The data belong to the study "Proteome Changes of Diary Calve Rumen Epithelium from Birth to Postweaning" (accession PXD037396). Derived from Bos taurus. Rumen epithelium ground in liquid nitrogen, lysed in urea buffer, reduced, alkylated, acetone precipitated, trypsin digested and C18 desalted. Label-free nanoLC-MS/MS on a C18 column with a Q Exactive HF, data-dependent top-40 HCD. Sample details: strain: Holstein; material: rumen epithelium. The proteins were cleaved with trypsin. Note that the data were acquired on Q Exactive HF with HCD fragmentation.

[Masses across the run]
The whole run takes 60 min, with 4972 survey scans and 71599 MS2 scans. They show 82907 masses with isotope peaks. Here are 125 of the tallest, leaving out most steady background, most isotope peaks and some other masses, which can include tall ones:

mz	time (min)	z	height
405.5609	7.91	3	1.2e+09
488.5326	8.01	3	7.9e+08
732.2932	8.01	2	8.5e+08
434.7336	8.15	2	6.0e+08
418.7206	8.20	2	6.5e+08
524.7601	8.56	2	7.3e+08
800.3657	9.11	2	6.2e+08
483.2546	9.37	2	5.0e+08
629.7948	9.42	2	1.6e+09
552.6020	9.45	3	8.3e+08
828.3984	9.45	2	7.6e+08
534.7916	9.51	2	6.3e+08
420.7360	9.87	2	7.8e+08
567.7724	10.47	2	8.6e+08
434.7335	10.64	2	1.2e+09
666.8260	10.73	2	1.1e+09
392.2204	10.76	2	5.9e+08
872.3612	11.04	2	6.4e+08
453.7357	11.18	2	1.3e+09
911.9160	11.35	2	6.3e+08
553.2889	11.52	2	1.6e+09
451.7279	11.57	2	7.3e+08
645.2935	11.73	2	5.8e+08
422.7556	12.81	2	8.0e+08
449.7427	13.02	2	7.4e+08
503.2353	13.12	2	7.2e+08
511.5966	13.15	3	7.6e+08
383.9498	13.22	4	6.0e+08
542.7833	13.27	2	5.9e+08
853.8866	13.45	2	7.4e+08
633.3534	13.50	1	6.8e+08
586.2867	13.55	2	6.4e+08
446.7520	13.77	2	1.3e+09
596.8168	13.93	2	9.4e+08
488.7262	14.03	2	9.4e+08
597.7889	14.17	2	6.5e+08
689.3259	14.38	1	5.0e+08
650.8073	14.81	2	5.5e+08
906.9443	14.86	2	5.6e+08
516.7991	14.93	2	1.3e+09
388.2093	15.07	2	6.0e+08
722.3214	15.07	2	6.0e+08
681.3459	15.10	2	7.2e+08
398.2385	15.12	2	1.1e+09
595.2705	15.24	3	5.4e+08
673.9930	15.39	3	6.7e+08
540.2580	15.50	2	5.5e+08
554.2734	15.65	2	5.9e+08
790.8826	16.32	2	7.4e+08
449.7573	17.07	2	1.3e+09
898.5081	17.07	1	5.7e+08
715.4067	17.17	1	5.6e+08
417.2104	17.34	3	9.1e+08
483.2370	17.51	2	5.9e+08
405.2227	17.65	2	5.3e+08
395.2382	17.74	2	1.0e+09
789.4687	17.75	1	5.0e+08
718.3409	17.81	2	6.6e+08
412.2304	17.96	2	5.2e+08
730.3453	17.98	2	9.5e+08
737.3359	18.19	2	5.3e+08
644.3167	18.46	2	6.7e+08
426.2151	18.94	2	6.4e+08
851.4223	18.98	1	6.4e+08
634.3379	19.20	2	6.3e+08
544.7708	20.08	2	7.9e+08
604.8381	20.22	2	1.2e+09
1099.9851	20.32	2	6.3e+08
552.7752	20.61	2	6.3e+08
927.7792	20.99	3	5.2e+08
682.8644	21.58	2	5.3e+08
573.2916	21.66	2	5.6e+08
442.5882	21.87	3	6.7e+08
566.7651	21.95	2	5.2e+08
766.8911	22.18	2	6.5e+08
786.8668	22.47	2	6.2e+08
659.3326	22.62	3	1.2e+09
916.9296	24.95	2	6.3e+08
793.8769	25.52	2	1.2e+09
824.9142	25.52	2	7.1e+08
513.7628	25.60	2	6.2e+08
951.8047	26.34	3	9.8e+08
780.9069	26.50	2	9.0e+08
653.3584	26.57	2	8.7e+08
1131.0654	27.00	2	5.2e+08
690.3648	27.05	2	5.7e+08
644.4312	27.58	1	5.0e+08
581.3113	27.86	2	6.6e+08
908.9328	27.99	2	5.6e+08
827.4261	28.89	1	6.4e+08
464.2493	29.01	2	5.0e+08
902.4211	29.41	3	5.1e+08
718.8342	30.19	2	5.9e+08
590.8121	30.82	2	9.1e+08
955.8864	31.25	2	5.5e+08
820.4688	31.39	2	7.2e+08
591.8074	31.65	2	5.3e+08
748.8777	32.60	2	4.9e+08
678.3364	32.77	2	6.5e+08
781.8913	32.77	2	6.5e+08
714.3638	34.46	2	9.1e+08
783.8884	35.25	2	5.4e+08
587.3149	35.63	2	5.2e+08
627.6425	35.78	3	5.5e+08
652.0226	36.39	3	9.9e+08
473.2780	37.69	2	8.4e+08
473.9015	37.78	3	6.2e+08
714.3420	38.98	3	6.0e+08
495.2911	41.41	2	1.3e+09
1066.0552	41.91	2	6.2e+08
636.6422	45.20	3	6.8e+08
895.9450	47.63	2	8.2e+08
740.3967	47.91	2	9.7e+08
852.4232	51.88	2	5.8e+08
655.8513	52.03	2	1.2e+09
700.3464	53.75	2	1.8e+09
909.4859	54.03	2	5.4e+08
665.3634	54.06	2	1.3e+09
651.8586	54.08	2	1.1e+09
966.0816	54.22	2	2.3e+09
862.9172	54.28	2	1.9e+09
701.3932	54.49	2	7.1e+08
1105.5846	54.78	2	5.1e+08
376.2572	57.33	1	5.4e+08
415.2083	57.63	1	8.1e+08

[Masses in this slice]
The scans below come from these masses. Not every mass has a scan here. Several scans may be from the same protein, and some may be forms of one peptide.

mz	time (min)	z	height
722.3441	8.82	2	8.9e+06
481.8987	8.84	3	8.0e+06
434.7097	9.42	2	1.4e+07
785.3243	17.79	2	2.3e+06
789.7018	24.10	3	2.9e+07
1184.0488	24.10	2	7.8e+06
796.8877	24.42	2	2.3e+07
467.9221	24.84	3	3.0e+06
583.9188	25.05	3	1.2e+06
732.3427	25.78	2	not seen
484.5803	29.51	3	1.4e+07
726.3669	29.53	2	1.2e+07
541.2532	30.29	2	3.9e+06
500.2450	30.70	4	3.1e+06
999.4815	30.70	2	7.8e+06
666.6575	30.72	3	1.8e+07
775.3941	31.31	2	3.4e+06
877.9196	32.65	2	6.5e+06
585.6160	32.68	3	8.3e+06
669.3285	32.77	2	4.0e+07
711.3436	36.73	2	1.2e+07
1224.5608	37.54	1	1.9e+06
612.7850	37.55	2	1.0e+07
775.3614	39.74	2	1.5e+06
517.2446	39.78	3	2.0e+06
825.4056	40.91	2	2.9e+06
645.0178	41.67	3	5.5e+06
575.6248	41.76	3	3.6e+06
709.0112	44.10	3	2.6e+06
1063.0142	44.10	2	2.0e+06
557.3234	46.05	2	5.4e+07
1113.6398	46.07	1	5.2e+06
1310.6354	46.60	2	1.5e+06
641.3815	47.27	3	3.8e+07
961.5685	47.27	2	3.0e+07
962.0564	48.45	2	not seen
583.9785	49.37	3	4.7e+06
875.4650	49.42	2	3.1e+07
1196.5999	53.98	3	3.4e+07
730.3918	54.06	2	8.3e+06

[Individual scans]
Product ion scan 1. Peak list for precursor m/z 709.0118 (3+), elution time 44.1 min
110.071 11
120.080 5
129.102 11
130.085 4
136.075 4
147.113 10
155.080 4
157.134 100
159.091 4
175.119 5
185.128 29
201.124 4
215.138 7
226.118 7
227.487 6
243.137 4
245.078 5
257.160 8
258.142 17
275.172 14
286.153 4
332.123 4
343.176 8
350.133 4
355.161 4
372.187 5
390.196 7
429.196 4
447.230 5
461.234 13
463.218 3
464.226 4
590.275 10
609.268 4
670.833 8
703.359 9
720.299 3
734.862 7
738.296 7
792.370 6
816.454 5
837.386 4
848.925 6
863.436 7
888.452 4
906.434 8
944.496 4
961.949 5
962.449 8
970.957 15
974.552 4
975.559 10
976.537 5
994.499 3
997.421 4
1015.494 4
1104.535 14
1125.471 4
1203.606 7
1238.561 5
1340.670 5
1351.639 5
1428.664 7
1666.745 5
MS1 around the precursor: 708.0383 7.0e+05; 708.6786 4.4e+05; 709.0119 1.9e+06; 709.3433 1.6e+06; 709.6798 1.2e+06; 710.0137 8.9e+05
Possible sequences:
1. AIEDLDGAHVC(cam)QLLEADQK (confidence 0.99)
Assignments:
Imm-H	110.071
y1-18	129.102
y1-17	130.085
y1	147.113
a2	157.134
b2	185.128
internal ED	245.078
y2-18	257.160
y2-17	258.142
y2	275.172
y6-18(2+)	343.176
y3-18	372.187
y3	390.196
b4	429.196
y4	461.234
y5	590.275
y11(2+)	670.833
y6	703.359
y13(2+)	734.862
y14(2+)	792.370
y7	816.454
y15(2+)	848.925
y16(2+)	906.434
y8	944.496
y17-18(2+)	961.949
y17-17(2+)	962.449
y17(2+)	970.957
y9	1104.535
y10	1203.606
y11	1340.670

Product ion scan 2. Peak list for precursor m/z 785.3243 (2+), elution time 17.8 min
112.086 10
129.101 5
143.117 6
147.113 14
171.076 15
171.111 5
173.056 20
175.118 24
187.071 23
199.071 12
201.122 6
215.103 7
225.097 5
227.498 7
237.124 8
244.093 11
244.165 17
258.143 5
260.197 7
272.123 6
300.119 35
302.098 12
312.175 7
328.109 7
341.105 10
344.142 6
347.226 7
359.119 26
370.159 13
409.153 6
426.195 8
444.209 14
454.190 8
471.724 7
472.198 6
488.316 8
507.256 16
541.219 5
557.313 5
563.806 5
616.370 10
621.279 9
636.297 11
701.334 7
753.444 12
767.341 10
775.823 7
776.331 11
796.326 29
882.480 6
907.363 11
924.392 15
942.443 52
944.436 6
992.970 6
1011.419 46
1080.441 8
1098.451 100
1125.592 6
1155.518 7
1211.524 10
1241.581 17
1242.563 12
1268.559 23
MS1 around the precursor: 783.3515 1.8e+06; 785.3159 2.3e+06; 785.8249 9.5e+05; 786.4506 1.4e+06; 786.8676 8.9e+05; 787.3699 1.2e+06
Possible sequences:
1. DGEGLSSQC(cam)EC(cam)SIK (confidence 0.99)
Assignments:
y1-18	129.101
internal GL-28	143.117
y1	147.113
internal GL	171.111
b2	173.056
internal GE	187.071
internal LS	201.122
internal GEG	244.093
internal GLS	258.143
y2	260.197
b3	302.098
b4-18	341.105
y3	347.226
b4	359.119
a5	444.209
b5-18	454.190
b5	472.198
y4	507.256
b6-18	541.219
y5	636.297
prec-18(2+)	776.331
y6	796.326
y7-17	907.363
y7	924.392
y8	1011.419
y9-18	1080.441
y9	1098.451
y10	1211.524
y11	1268.559

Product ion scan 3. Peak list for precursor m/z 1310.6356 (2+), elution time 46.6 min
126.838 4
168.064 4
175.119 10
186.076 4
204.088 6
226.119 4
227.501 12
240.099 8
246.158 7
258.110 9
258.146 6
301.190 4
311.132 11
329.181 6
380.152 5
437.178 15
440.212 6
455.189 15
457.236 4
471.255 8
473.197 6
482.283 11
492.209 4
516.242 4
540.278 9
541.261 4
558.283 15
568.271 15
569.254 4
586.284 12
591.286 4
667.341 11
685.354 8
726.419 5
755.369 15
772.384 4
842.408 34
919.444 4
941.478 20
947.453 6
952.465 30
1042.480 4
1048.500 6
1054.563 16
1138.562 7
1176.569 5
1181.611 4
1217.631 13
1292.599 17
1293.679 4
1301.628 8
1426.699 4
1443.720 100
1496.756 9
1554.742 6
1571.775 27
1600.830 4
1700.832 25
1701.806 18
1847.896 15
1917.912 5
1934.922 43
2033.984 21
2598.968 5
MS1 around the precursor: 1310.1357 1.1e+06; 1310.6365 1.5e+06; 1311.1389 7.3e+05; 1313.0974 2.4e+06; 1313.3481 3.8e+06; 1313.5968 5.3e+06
Possible sequences:
1. EQASGIVSFEQPEYLVSSGEHVAR at M+1 (confidence 0.99)
Assignments:
y1	175.119
internal QP	226.119
b2-18	240.099
y2	246.158
b2	258.110
internal SGI	258.146
b3-18	311.132
internal ASGI	329.181
b5-18	455.189
b5	473.197
y4	482.283
internal SFEQ	492.209
b6-18	568.271
b6-17	569.254
b6	586.284
b7-18	667.341
b7	685.354
y7	755.369
b8	772.384
y8	842.408
b9	919.444
y9	941.478
b10	1048.500
y10	1054.563
b11	1176.569
y22(2+)	1181.611
y11	1217.631
prec-17(2+)	1301.628
y13-17	1426.699
y13	1443.720
y14-17	1554.742
y14	1571.775
y15	1700.832
y16	1847.896
y17-17	1917.912
y17	1934.922
y18	2033.984

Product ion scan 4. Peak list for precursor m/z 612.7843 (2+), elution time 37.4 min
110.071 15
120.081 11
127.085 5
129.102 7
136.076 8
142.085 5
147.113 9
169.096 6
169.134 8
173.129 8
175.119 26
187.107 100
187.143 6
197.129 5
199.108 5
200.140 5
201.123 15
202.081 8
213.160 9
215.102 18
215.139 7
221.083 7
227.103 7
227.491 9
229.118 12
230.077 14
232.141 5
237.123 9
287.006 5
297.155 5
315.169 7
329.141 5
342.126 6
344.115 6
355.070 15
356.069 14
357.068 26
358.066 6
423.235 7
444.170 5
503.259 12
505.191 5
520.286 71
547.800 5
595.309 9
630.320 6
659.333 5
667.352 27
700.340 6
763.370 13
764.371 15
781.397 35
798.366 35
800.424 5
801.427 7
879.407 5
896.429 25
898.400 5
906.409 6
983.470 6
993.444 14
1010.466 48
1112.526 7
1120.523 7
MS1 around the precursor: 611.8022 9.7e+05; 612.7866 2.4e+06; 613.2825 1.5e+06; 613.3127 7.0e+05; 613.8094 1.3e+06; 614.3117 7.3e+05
Possible sequences:
1. DVNDNFPTFR (confidence 0.99)
Assignments:
Imm-F	120.081
y1	175.119
a2	187.107
internal PT	199.108
internal ND-28	202.081
b2	215.102
internal ND	230.077
b3	329.141
y3	423.235
b4	444.170
y4-17	503.259
y4	520.286
y5	667.352
y6-17	764.371
y6	781.397
y7-17	879.407
y7	896.429
y8-17	993.444
y8	1010.466

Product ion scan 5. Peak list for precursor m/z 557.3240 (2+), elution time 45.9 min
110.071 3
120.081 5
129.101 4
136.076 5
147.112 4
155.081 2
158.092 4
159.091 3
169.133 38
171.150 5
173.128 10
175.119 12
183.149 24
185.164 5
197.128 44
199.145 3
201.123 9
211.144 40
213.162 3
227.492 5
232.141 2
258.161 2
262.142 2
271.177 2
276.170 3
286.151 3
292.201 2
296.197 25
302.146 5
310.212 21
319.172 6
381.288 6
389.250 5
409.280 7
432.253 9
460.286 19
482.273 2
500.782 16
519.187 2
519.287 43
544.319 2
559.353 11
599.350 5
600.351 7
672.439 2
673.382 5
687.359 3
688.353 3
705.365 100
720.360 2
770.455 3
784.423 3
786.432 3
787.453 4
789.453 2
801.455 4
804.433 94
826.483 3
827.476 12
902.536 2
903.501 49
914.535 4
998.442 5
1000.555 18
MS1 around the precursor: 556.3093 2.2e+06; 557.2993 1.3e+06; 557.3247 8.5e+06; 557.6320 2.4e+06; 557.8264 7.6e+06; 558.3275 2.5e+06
Possible sequences:
1. LPVVWSISGR (confidence 0.99)
Assignments:
y1-17	158.092
Imm-W	159.091
internal PV-28	169.133
internal VV-28	171.150
internal SI-28	173.128
y1	175.119
a2	183.149
internal PV	197.128
internal VV	199.145
internal SI	201.123
b2	211.144
y2	232.141
b3-18	292.201
internal PVV	296.197
y3-17	302.146
b3	310.212
y3	319.172
a4	381.288
b4	409.280
y4	432.253
internal PVVW	482.273
y9(2+)	500.782
y5	519.287
y6-18	687.359
y6	705.365
y7-18	786.432
y7	804.433
y8	903.501
y9	1000.555

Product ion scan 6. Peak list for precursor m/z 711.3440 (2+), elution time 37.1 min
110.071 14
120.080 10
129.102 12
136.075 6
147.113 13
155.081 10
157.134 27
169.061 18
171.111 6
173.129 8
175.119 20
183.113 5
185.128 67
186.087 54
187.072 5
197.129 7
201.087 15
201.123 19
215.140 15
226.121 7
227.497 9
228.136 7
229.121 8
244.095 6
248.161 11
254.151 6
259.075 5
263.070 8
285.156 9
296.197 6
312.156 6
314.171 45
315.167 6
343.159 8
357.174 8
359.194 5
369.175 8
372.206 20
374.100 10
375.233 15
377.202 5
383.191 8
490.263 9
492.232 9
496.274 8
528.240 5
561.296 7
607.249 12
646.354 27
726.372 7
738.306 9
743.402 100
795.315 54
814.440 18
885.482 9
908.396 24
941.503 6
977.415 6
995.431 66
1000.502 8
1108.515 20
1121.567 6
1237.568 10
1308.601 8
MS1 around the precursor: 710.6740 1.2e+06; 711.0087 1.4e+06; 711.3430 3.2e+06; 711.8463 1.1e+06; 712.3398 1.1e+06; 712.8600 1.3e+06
Possible sequences:
1. LAEISLGMDDETK (confidence 0.99)
Assignments:
y1-18	129.102
y1	147.113
a2	157.134
internal LG	171.111
internal IS-28	173.129
internal IS-18	183.113
b2	185.128
internal AE	201.087
internal IS	201.123
y2	248.161
b3	314.171
y3-18	359.194
y3	377.202
y4	492.232
b5-18	496.274
y5	607.249
y6	738.306
y7	795.315
y8	908.396
y9-18	977.415
y9	995.431
y10	1108.515
y11	1237.568
y12	1308.601

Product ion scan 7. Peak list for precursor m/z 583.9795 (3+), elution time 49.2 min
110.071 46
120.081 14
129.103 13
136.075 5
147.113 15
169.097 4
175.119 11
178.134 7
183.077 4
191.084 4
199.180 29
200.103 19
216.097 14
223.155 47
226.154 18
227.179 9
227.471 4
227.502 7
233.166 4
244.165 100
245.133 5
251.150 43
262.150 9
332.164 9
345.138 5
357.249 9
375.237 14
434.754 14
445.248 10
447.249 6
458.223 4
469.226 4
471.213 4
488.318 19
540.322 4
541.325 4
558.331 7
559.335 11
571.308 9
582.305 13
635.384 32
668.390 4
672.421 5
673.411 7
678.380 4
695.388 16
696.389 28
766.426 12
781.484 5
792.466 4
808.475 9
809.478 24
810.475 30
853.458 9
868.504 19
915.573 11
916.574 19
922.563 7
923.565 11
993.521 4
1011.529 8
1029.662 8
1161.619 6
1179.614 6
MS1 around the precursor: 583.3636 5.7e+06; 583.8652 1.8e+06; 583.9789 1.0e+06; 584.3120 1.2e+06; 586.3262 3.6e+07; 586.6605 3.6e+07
Possible sequences:
1. IISQEPAGTSMFLLSR (confidence 0.99)
Assignments:
Imm-F	120.081
y1	175.119
a2	199.180
y2	262.150
internal SQE	345.138
y3	375.237
internal ISQE	458.223
y4	488.318
b5	571.308
y5	635.384
y6	766.426
y7	853.458
y9-18	993.521
y9	1011.529
y11-18	1161.619
y11	1179.614
Further peaks fit a co-eluting peptide: HLSMLILLPK, 2+, precursor 582.86. Ions: y1 147.113, y2 244.165, b2 251.150, y3 357.249, b5 582.305, b6 695.388, b7 808.475

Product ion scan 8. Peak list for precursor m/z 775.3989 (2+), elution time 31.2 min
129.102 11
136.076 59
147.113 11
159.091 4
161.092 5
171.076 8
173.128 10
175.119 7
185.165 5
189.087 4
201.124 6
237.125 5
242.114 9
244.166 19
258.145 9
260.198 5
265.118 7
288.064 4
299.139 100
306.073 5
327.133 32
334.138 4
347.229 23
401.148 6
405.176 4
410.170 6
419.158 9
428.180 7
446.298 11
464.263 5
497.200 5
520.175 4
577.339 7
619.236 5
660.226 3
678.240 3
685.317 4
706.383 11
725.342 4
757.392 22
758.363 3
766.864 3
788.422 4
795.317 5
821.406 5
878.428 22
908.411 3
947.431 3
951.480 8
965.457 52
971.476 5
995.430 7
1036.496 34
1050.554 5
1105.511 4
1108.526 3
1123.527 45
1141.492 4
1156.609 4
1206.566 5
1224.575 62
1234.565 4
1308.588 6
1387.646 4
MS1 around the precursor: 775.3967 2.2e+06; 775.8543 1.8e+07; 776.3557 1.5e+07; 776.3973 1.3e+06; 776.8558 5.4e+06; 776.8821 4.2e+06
Possible sequences: no reliable match
Part of the spectrum fits: YYTSASGDEMVSLK, 2+, precursor 775.85. Ions: y1 147.113, y2 260.198, b2 327.133, y3 347.229, b3 428.180, y4 446.298, y5 577.339, y6 706.383, y7 821.406, y8 878.428, y9 965.457, y10 1036.496, y11 1123.527, y12 1224.575, y13 1387.646

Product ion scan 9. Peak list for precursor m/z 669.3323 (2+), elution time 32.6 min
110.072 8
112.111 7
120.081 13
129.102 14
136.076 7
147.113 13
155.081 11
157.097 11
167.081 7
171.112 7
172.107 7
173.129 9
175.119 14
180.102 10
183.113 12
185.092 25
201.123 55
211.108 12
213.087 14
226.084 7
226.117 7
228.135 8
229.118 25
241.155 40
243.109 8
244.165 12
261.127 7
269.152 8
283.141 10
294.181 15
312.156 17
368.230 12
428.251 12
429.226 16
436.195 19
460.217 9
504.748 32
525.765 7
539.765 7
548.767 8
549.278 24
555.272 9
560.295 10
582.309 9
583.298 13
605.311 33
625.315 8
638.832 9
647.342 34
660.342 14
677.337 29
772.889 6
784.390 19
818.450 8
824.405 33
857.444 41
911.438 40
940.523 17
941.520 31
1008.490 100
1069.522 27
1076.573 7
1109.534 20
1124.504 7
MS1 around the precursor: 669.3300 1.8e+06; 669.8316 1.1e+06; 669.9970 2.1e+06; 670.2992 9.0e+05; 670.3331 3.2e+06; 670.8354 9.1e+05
Possible sequences:
1. EVTPSFQITC(cam)R (confidence 0.99)
Assignments:
Imm-F	120.081
internal PS-28	157.097
internal PS-18	167.081
y1	175.119
internal PS	185.092
a2	201.123
b2-18	211.108
b2	229.118
b3-18	312.156
y3	436.195
internal PSFQ	460.217
y8(2+)	504.748
y4	549.278
y9(2+)	555.272
y5	677.337
y6	824.405
y7	911.438
y8	1008.490
y9	1109.534

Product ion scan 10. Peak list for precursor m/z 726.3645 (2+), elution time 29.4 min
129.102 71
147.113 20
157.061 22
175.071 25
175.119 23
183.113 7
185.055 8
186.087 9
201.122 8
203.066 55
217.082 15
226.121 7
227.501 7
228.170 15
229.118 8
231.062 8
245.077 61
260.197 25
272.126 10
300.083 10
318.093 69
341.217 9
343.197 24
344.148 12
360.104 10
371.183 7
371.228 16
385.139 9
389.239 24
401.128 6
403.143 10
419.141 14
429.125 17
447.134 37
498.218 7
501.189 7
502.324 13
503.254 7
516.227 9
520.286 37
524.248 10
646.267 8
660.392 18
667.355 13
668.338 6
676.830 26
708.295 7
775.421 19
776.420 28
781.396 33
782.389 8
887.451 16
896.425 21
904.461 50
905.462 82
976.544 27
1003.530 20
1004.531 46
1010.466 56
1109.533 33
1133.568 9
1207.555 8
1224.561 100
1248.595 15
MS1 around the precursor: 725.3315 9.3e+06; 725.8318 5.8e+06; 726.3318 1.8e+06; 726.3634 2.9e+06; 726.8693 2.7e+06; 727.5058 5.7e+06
Relative to scan 4, the neutral mass is about 227.16 Da heavier. The peaks in common include scan 4's y1, y4, y5, y6, y7 and y8.
Possible sequences:
1. VKDVNDNFPTFR (confidence 0.99)
Assignments:
y1	175.119
b2	228.170
b3	343.197
y4	520.286
y5	667.355
y11(2+)	676.830
y6	781.396
y7	896.425
y8	1010.466
y9	1109.533
y10	1224.561
Further peaks fit a co-eluting peptide: SDDEVEDSAIELK, 2+, precursor 725.33. Ions: y1 147.113, b2 203.066, y2 260.197, b3 318.093, y3 389.239, b4 447.134, y4 502.324, y6 660.392, y7 775.421, y8 904.461, y9 1003.530

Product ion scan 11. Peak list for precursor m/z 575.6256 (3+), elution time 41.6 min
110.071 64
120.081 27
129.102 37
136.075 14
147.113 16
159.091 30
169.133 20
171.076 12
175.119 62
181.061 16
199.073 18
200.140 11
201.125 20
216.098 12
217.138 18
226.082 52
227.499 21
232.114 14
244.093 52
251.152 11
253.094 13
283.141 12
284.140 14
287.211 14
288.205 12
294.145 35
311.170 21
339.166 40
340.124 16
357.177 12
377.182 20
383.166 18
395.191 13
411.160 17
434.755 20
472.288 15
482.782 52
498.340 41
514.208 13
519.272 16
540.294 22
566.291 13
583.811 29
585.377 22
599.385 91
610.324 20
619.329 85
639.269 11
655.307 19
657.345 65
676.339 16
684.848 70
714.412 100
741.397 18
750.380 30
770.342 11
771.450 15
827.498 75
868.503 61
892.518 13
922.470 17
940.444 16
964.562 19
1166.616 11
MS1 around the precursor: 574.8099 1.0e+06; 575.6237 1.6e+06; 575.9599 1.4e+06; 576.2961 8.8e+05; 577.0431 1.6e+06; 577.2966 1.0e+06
Possible sequences:
1. ENLMASDHLDTPLLR (confidence 0.99)
Assignments:
Imm-H	110.071
y1	175.119
a2	216.098
b2-18	226.082
b2	244.093
internal HL	251.152
internal DH	253.094
y2	288.205
b3-18	339.166
internal SDH	340.124
b3	357.177
internal ASDH	411.160
y8(2+)	482.782
y4	498.340
y9(2+)	540.294
y10(2+)	583.811
y5	599.385
y11-18(2+)	610.324
y11(2+)	619.329
y12-17(2+)	676.339
y12(2+)	684.848
y6	714.412
y13(2+)	741.397
y7	827.498
y8	964.562
y10	1166.616

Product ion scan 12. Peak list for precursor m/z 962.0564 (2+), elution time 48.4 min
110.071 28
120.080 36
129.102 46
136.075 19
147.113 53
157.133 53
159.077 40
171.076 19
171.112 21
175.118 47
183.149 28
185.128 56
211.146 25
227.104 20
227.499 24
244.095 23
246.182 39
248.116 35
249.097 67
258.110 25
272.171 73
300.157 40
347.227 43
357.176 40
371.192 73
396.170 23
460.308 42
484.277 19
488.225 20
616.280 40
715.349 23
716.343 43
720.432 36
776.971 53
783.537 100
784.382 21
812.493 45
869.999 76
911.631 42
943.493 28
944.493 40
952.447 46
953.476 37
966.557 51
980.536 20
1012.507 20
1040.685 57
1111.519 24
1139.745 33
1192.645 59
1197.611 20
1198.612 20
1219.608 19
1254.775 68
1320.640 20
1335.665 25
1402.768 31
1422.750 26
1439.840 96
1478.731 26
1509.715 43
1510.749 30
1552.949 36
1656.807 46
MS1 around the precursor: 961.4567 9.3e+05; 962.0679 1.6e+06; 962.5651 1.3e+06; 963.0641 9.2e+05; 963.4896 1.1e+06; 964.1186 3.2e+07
Possible sequences:
1. ALN(deam)ALGQDVEKPLILTVK (confidence 0.99)
Assignments:
y1-18	129.102
y1	147.113
a2	157.133
internal LG	171.112
internal PL-28	183.149
b2	185.128
internal PL	211.146
internal QD	244.095
y2	246.182
b3	300.157
y3	347.227
internal N(deam)ALG	357.176
b4	371.192
y4	460.308
b5	484.277
y13(2+)	720.432
y14(2+)	776.971
y7	783.537
b8	784.382
y15(2+)	812.493
y16(2+)	869.999
y8	911.631
b10	1012.507
y9	1040.685
y10	1139.745
b12-18	1219.608
y11	1254.775
y13	1439.840
y14	1552.949

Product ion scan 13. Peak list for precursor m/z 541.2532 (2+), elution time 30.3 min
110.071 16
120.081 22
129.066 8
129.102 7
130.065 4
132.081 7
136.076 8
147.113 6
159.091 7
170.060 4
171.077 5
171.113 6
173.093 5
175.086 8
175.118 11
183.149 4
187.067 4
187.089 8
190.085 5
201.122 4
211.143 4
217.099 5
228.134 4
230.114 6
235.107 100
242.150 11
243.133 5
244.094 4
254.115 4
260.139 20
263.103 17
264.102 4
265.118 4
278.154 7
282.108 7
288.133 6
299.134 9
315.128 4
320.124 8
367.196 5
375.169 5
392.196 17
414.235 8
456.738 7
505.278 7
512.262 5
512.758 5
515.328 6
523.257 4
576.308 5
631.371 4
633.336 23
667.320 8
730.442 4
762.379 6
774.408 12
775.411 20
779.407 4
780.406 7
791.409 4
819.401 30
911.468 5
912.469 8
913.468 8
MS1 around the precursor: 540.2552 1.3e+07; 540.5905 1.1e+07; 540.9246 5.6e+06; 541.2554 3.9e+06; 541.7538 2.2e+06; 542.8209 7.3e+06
Possible sequences:
1. DFGEGAINMK (confidence 0.99)
Assignments:
Imm-F	120.081
internal GA	129.066
y1-18	129.102
y1	147.113
internal IN	228.134
a2	235.107
internal GAI	242.150
internal GEG	244.094
b2	263.103
y2	278.154
internal GEGA	315.128
b3	320.124
y3-17	375.169
y3	392.196
y4	505.278
y6	633.336
y7	762.379
y8	819.401

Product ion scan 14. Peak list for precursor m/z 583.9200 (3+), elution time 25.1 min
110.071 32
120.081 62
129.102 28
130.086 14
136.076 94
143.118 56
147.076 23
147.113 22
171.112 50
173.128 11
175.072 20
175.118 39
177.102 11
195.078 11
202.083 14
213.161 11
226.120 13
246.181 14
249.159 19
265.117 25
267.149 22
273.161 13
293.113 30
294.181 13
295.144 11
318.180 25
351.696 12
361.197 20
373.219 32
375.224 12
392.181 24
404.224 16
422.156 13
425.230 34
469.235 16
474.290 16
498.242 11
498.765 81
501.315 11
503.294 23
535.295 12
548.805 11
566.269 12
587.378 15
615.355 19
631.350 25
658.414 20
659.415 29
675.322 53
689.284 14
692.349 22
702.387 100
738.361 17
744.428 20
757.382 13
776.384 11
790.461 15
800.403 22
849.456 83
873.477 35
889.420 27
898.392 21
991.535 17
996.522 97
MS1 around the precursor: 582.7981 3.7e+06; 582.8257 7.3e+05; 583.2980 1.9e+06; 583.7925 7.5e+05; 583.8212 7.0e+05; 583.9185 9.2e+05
Possible sequences:
1. VDKDC(cam)AYC(cam)TDEVFK (confidence 0.90)
Assignments:
Imm-F	120.081
y1-18	129.102
y1-17	130.086
Imm-Y	136.076
y1	147.113
y2	294.181
b6	689.284
y6	738.361
y7	898.392

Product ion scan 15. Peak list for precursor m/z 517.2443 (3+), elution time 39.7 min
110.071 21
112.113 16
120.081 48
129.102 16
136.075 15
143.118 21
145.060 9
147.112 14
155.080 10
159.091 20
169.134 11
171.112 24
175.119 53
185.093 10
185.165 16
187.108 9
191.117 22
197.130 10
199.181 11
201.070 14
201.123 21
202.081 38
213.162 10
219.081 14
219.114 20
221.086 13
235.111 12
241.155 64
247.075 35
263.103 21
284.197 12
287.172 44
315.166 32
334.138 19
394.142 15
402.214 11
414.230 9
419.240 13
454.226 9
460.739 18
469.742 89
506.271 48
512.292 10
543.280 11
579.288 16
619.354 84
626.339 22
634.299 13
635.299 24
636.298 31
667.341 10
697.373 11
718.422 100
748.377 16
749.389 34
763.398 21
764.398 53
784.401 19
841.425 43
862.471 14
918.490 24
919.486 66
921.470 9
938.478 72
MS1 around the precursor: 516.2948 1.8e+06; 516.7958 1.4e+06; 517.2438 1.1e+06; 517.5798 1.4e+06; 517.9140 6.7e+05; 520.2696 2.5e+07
Possible sequences:
1. MDFAFPGSANSLHR (confidence 0.99)
Assignments:
Imm-H	110.071
Imm-F	120.081
y1	175.119
a2	219.081
b2	247.075
internal NSL	315.166
internal DFA	334.138
b3	394.142
y9-18(2+)	460.739
y9(2+)	469.742
y4	512.292
y10(2+)	543.280
y5	626.339
y6	697.373
y7	784.401
y8	841.425
y9	938.478

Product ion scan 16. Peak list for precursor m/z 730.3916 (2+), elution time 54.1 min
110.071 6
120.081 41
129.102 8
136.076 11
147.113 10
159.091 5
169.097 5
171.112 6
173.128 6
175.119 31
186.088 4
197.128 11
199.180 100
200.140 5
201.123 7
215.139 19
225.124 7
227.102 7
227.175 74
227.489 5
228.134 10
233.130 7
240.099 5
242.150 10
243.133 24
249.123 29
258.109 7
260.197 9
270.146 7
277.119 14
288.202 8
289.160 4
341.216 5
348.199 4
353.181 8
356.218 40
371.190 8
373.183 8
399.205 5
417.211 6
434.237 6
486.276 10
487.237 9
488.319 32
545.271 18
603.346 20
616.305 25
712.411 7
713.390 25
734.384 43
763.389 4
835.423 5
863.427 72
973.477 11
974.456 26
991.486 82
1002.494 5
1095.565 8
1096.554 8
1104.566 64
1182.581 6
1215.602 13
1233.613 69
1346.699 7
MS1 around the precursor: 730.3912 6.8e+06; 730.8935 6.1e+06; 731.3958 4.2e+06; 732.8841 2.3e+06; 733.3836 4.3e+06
Possible sequences:
1. LLELQEMDSLLR (confidence 0.99)
Assignments:
internal SL-28	173.128
y1	175.119
a2	199.180
internal SL	201.123
internal LE-28	215.139
internal LE-18	225.124
b2	227.175
internal QE-18	240.099
internal LQ	242.150
internal LE	243.133
internal QE	258.109
y2	288.202
internal ELQ-18	353.181
b3	356.218
internal ELQ	371.190
y8-18(2+)	487.237
y4	488.319
y5	603.346
y6	734.384
y7	863.427
y8-18	973.477
y8-17	974.456
y8	991.486
y9	1104.566
y10-18	1215.602
y10	1233.613
y11	1346.699

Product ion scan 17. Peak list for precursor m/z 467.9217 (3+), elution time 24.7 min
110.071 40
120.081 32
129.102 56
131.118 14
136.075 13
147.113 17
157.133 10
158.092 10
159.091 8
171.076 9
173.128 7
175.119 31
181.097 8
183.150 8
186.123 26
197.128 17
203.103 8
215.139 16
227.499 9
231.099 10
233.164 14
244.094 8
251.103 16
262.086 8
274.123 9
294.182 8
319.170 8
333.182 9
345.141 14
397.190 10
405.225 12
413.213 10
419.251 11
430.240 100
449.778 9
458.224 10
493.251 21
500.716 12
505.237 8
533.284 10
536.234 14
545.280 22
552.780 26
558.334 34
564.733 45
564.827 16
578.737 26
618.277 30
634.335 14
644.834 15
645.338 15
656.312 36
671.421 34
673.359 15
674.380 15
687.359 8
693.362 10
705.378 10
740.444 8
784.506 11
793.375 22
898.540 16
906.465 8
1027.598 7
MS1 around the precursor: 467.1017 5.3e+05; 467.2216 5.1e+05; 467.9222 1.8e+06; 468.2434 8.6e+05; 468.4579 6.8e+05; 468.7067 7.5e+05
Possible sequences:
1. LC(cam)TENLLKPGTR (confidence 0.99)
Assignments:
y1-17	158.092
y1	175.119
b2	274.123
y3	333.182
internal TEN	345.141
y4-17	413.213
y4	430.240
y8(2+)	449.778
internal TENL	458.224
y5	558.334
y10(2+)	564.827
y11(2+)	644.834
y11(2+) 13C	645.338
y6	671.421
y7	784.506
y8	898.540
y9	1027.598

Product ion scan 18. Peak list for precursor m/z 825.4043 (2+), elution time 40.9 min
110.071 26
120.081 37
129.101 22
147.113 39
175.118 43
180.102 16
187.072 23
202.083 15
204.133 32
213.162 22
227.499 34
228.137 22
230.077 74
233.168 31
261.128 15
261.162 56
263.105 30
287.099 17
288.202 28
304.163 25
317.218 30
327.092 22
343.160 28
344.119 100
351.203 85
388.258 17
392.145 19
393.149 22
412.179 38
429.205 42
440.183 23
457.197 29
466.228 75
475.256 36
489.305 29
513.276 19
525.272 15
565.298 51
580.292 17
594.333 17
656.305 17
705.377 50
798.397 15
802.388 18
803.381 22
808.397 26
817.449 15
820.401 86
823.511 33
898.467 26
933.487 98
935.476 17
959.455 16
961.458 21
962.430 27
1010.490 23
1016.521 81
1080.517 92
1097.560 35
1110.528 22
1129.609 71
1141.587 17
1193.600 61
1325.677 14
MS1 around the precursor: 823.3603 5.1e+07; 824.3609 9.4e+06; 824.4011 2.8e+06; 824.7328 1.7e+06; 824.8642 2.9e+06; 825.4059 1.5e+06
Possible sequences:
1. NDGGLLM(ox)IDSETAGIK (confidence 0.99)
Assignments:
y1-18	129.101
y1	147.113
a2	202.083
b2	230.077
b3	287.099
y3	317.218
b4-17	327.092
internal DGGL	343.160
b4	344.119
y4	388.258
a5	429.205
b5-17	440.183
b5	457.197
y5	489.305
y7	705.377
y8-18	802.388
y8-17	803.381
y8	820.401
y9	933.487
y10-64	1016.521
y10	1080.517
y11-64	1129.609
y11	1193.600

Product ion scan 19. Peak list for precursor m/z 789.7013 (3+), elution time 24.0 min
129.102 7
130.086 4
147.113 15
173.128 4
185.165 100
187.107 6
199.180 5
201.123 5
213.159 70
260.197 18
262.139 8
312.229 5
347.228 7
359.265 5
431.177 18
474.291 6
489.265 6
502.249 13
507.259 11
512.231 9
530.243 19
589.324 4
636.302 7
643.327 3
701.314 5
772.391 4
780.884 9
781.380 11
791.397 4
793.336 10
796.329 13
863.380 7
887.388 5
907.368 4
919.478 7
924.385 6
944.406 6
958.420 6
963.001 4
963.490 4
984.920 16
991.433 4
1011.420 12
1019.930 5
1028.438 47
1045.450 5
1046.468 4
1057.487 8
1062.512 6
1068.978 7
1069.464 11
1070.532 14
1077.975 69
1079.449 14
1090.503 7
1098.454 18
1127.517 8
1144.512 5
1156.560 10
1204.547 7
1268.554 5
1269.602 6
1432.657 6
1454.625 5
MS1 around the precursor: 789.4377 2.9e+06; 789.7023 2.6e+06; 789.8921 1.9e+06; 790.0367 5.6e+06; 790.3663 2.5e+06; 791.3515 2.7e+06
Against scan 2, the neutral mass is about 797.45 Da heavier. Recurring here: that scan's y3, y4, y5, y6, y7, y8, y9 and y11. Shifted by that mass: scan 2's b4 to 1156.560 (b12 here).
Possible sequences:
1. LVVSGADRDGEGLSSQC(cam)EC(cam)SIK (confidence 0.99)
Assignments:
y1-18	129.102
y1-17	130.086
y1	147.113
internal LS-28	173.128
a2	185.165
internal VS	187.107
internal LS	201.123
b2	213.159
y2	260.197
b3	312.229
y3	347.228
y4	507.259
y5	636.302
y6	796.329
y15(2+)	863.380
y7-17	907.368
y7	924.385
y18(2+)	984.920
y8	1011.420
y19-17(2+)	1019.930
y19(2+)	1028.438
b20-18(2+)	1045.450
y20-17(2+)	1069.464
y20(2+)	1077.975
y9	1098.454
b12	1156.560
y11	1268.554
y13	1454.625

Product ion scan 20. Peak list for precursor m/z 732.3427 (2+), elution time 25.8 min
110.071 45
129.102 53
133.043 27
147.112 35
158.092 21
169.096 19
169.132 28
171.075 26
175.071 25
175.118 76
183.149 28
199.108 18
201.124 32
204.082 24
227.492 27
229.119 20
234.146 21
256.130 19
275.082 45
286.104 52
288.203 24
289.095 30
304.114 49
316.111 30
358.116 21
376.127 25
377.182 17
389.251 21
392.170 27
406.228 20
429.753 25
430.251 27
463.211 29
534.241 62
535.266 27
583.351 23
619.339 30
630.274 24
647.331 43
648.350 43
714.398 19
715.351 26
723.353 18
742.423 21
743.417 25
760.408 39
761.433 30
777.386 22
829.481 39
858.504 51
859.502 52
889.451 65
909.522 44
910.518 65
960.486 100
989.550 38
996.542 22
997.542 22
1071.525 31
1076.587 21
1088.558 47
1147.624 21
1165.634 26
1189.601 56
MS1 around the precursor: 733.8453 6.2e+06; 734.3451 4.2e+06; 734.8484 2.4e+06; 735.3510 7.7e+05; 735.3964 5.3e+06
Possible sequences:
1. C(cam)NTQAELLAAGC(cam)R (confidence 0.99)
Assignments:
a1	133.043
y1-17	158.092
y1	175.118
b2	275.082
internal AGC(cam)	289.095
b3-18	358.116
b3	376.127
y3	392.170
y4	463.211
y5	534.241
y6	647.331
y7	760.408
y8	889.451
y9	960.486
y10-17	1071.525
y10	1088.558
y11	1189.601
Further peaks fit a co-eluting peptide: SSEAKDGEEAGTGDPLLEATSK, 3+, precursor 731.34. Ions: y1 147.112, b2 175.071, y2 234.146, b3 304.114, y4 406.228, y6 648.350, y7 761.433

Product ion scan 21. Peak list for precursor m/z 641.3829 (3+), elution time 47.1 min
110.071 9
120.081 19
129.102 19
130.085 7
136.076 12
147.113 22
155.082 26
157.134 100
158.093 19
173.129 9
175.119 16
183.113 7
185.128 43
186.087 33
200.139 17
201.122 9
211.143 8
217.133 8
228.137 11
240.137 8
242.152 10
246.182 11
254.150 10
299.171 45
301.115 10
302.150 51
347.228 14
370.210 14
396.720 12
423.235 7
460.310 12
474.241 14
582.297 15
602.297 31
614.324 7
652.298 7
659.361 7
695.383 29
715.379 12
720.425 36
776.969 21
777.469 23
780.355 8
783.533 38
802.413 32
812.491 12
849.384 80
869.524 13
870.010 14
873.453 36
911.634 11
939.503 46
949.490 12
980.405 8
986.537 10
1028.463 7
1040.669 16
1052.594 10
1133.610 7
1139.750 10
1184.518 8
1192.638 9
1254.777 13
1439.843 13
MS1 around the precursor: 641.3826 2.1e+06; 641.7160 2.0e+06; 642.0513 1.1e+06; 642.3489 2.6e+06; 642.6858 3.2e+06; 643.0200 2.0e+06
Compared with scan 12, this peptide measures about 0.97 Da lighter. Shared peaks include that scan's y8, y9, y10, y11, y13, y13(2+), y14(2+) and y15(2+). Moved by the same mass, divided by the ion's charge: that scan's b4 to 370.210, y16(2+) to 869.524.
Possible sequences:
1. ALNALGQDVEKPLILTVK (confidence 0.99)
Assignments:
y1-18	129.102
y1-17	130.085
y1	147.113
a2	157.134
b2	185.128
internal ALG	242.152
y2	246.182
b3	299.171
internal GQD	301.115
y3	347.228
b4	370.210
y4	460.310
y13(2+)	720.425
y14(2+)	776.969
y14(2+) 13C	777.469
y7	783.533
y15(2+)	812.491
y16(2+)	869.524
y8	911.634
y9	1040.669
y10	1139.750
y11	1254.777
y13	1439.843

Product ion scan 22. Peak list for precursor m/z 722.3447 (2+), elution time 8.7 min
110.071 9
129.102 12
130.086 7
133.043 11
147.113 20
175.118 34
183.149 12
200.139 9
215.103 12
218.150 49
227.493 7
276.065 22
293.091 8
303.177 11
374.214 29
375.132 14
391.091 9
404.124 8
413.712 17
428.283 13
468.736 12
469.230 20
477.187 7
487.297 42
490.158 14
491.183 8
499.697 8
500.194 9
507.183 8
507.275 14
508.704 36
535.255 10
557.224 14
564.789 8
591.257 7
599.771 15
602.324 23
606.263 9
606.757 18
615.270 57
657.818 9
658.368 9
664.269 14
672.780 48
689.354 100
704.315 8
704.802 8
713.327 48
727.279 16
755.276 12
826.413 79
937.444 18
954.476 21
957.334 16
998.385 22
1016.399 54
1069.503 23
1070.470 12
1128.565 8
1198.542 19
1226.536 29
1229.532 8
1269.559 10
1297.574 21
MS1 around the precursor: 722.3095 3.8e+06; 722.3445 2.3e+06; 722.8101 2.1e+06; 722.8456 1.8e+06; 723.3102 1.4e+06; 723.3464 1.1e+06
Possible sequences:
1. EGEDNSNRNPIAK (confidence 0.98)
Assignments:
y1-18	129.102
y1-17	130.086
y1	147.113
y2-18	200.139
y2	218.150
y4	428.283
b9-18(2+)	499.697
b9-17(2+)	500.194
y9(2+)	507.275
b9(2+)	508.704
b10(2+)	557.224
y10(2+)	564.789
y12(2+)	657.818
prec-18(2+)	713.327
b9-18	998.385
b9	1016.399
y10	1128.565
a11	1198.542
b11	1226.536
b12	1297.574
Further peaks fit a co-eluting peptide: VDC(cam)DQHSDIAQR, 2+, precursor 722.31. Ions: y1 175.118, b2 215.103, y2 303.177, y3 374.214, b3 375.132, y4 487.297, b4 490.158, y5 602.324, y6 689.354, b6 755.276, y7 826.413, y8 954.476, b8 957.334, y9 1069.503, y10 1229.532

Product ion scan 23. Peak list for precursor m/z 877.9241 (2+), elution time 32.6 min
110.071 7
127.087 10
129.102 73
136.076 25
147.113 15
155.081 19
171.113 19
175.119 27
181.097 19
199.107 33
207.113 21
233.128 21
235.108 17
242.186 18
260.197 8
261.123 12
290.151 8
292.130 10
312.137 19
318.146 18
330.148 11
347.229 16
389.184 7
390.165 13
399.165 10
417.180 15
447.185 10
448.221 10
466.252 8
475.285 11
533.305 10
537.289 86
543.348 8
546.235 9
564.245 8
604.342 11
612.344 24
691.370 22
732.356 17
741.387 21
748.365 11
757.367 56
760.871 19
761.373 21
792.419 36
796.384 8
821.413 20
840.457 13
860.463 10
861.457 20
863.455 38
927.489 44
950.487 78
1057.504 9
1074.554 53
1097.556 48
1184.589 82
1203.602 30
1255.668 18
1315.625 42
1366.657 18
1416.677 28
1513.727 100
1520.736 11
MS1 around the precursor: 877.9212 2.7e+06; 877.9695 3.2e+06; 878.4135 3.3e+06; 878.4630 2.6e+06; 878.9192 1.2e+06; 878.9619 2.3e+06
Possible sequences:
1. YAGPYEFSVEHQSLK (confidence 0.99)
Assignments:
Imm-H	110.071
y1-18	129.102
Imm-Y	136.076
y1	147.113
a2	207.113
b2	235.108
y2-18	242.186
y2	260.197
b3	292.130
internal GPY	318.146
y3	347.229
b4	389.184
internal PYE	390.165
internal GPYE	447.185
y4	475.285
y5	612.344
y12(2+)	732.356
y6	741.387
y13(2+)	760.871
y13(2+) 13C	761.373
y14(2+)	796.384
y7	840.457
y8	927.489
y9	1074.554
y10	1203.602
y11	1366.657
y13	1520.736

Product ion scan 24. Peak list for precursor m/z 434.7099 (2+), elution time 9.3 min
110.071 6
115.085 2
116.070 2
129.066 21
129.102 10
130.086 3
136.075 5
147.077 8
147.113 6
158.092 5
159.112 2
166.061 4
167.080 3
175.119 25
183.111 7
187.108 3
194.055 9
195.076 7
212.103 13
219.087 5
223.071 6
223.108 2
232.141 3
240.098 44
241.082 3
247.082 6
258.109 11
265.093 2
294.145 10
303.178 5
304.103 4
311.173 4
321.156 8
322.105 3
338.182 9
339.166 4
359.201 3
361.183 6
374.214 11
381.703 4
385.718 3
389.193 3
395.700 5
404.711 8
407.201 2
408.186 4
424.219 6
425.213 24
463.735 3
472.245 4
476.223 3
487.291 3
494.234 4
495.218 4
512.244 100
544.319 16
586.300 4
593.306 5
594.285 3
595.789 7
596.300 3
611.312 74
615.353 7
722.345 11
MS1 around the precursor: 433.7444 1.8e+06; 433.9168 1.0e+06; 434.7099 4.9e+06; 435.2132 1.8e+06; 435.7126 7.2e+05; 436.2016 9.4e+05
Possible sequences:
1. EQVSSYR (confidence 0.99)
Assignments:
Imm-Y	136.075
y1-17	158.092
internal VS-28	159.112
y1	175.119
internal VS	187.108
b2-18	240.098
b2-17	241.082
b2	258.109
y2-17	321.156
y2	338.182
b3-18	339.166
y6-18(2+)	361.183
y3-18	407.201
y3-17	408.186
y3	425.213
y4-18	494.234
y4-17	495.218
y4	512.244
y5-18	593.306
y5-17	594.285
y5	611.312
y6-17	722.345

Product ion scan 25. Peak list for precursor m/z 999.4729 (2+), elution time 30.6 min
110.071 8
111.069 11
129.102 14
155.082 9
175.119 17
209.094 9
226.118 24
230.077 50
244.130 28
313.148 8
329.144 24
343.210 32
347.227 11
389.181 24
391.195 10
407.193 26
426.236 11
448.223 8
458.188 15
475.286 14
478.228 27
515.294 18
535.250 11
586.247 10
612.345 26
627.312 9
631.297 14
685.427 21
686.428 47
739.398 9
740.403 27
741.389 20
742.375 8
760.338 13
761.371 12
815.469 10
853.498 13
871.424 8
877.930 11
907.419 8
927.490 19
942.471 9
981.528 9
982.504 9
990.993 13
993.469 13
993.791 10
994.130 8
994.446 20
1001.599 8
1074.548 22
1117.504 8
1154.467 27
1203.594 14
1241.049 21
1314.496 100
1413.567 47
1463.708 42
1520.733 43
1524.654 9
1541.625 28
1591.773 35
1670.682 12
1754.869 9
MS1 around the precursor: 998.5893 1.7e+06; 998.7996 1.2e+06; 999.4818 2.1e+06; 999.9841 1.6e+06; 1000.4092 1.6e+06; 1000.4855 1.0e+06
Compared with scan 23, the neutral mass is about 243.10 Da heavier. Shared peaks include scan 23's y3, y4, y5, y6, y8, y9, y10 and y13.
Possible sequences:
1. DKYAGPYEFSVEHQSLK (confidence 0.90)
Assignments:
Imm-H	110.071
y1-18	129.102
b2-18	226.118
b2	244.130
y3	347.227
b3-18	389.181
b3	407.193
y4	475.286
b4	478.228
b5	535.250
y5	612.345
y6	741.389
y15(2+)	877.930
y8	927.490
y9	1074.548
y10	1203.594
y12	1463.708
y13	1520.733
y14	1591.773

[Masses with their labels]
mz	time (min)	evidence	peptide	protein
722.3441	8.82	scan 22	EGEDNSNRNPIAK	DSG3
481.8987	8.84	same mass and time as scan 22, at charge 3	EGEDNSNRNPIAK	DSG3
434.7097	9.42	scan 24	EQVSSYR	DSG3
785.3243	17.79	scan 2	DGEGLSSQC(cam)EC(cam)SIK	DSG3
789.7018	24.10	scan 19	LVVSGADRDGEGLSSQC(cam)EC(cam)SIK	DSG3
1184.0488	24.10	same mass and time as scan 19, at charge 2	LVVSGADRDGEGLSSQC(cam)EC(cam)SIK	DSG3
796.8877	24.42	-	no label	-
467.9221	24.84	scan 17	LC(cam)TENLLKPGTR	ITGB4
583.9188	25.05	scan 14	VDKDC(cam)AYC(cam)TDEVFK	ITGB4
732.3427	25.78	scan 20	C(cam)NTQAELLAAGC(cam)R	ITGB4
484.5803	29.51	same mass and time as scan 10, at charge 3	VKDVNDNFPTFR	DSG3
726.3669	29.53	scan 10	VKDVNDNFPTFR	DSG3
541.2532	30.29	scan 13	DFGEGAINMK	DSG3
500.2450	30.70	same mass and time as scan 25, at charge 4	DKYAGPYEFSVEHQSLK	DSG3
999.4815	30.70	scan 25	DKYAGPYEFSVEHQSLK	DSG3
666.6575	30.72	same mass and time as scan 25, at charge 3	DKYAGPYEFSVEHQSLK	DSG3
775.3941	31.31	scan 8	no label	-
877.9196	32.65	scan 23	YAGPYEFSVEHQSLK	DSG3
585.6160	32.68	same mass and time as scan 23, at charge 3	YAGPYEFSVEHQSLK	DSG3
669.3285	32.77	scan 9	EVTPSFQITC(cam)R	DSG3
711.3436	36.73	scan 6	LAEISLGMDDETK	DSG3
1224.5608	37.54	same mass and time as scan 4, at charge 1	DVNDNFPTFR	DSG3
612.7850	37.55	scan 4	DVNDNFPTFR	DSG3
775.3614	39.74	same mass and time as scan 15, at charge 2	MDFAFPGSANSLHR	ITGB4
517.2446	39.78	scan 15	MDFAFPGSANSLHR	ITGB4
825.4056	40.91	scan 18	NDGGLLM(ox)IDSETAGIK	DSG3
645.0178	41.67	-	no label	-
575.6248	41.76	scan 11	ENLMASDHLDTPLLR	ITGB4
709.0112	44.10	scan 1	AIEDLDGAHVC(cam)QLLEADQK	ITGB4
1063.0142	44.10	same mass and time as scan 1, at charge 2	AIEDLDGAHVC(cam)QLLEADQK	ITGB4
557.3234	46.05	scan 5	LPVVWSISGR	DSG3
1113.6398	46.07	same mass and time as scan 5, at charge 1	LPVVWSISGR	DSG3
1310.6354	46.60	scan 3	EQASGIVSFEQPEYLVSSGEHVAR at M+1	ITGB4
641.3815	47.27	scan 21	ALNALGQDVEKPLILTVK	DSG3
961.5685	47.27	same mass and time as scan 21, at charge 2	ALNALGQDVEKPLILTVK	DSG3
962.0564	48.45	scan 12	ALN(deam)ALGQDVEKPLILTVK	DSG3
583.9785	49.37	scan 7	IISQEPAGTSMFLLSR	DSG3
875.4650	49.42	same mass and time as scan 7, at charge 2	IISQEPAGTSMFLLSR	DSG3
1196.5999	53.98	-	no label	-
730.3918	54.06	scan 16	LLELQEMDSLLR	ITGB4

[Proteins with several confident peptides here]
- Scans 1, 3, 11, 14, 15, 16, 17 and 20: 8 peptides of Integrin beta (ITGB4, E1B864). These scans cover residues 44-57, 61-73, 414-432, 767-781, 828-839, 987-1010, 1062-1073 and 1441-1454 of its 1814 residues.
- Scans 2, 4, 5, 6, 7, 9, 10, 12, 13, 18, 19, 21, 22, 23, 24 and 25: 15 peptides of Desmoglein 3 (DSG3, E1BM91). These scans cover residues 59-71, 117-145, 197-212, 227-267, 429-444, 518-544, 765-774 and 843-855 of its 988 residues.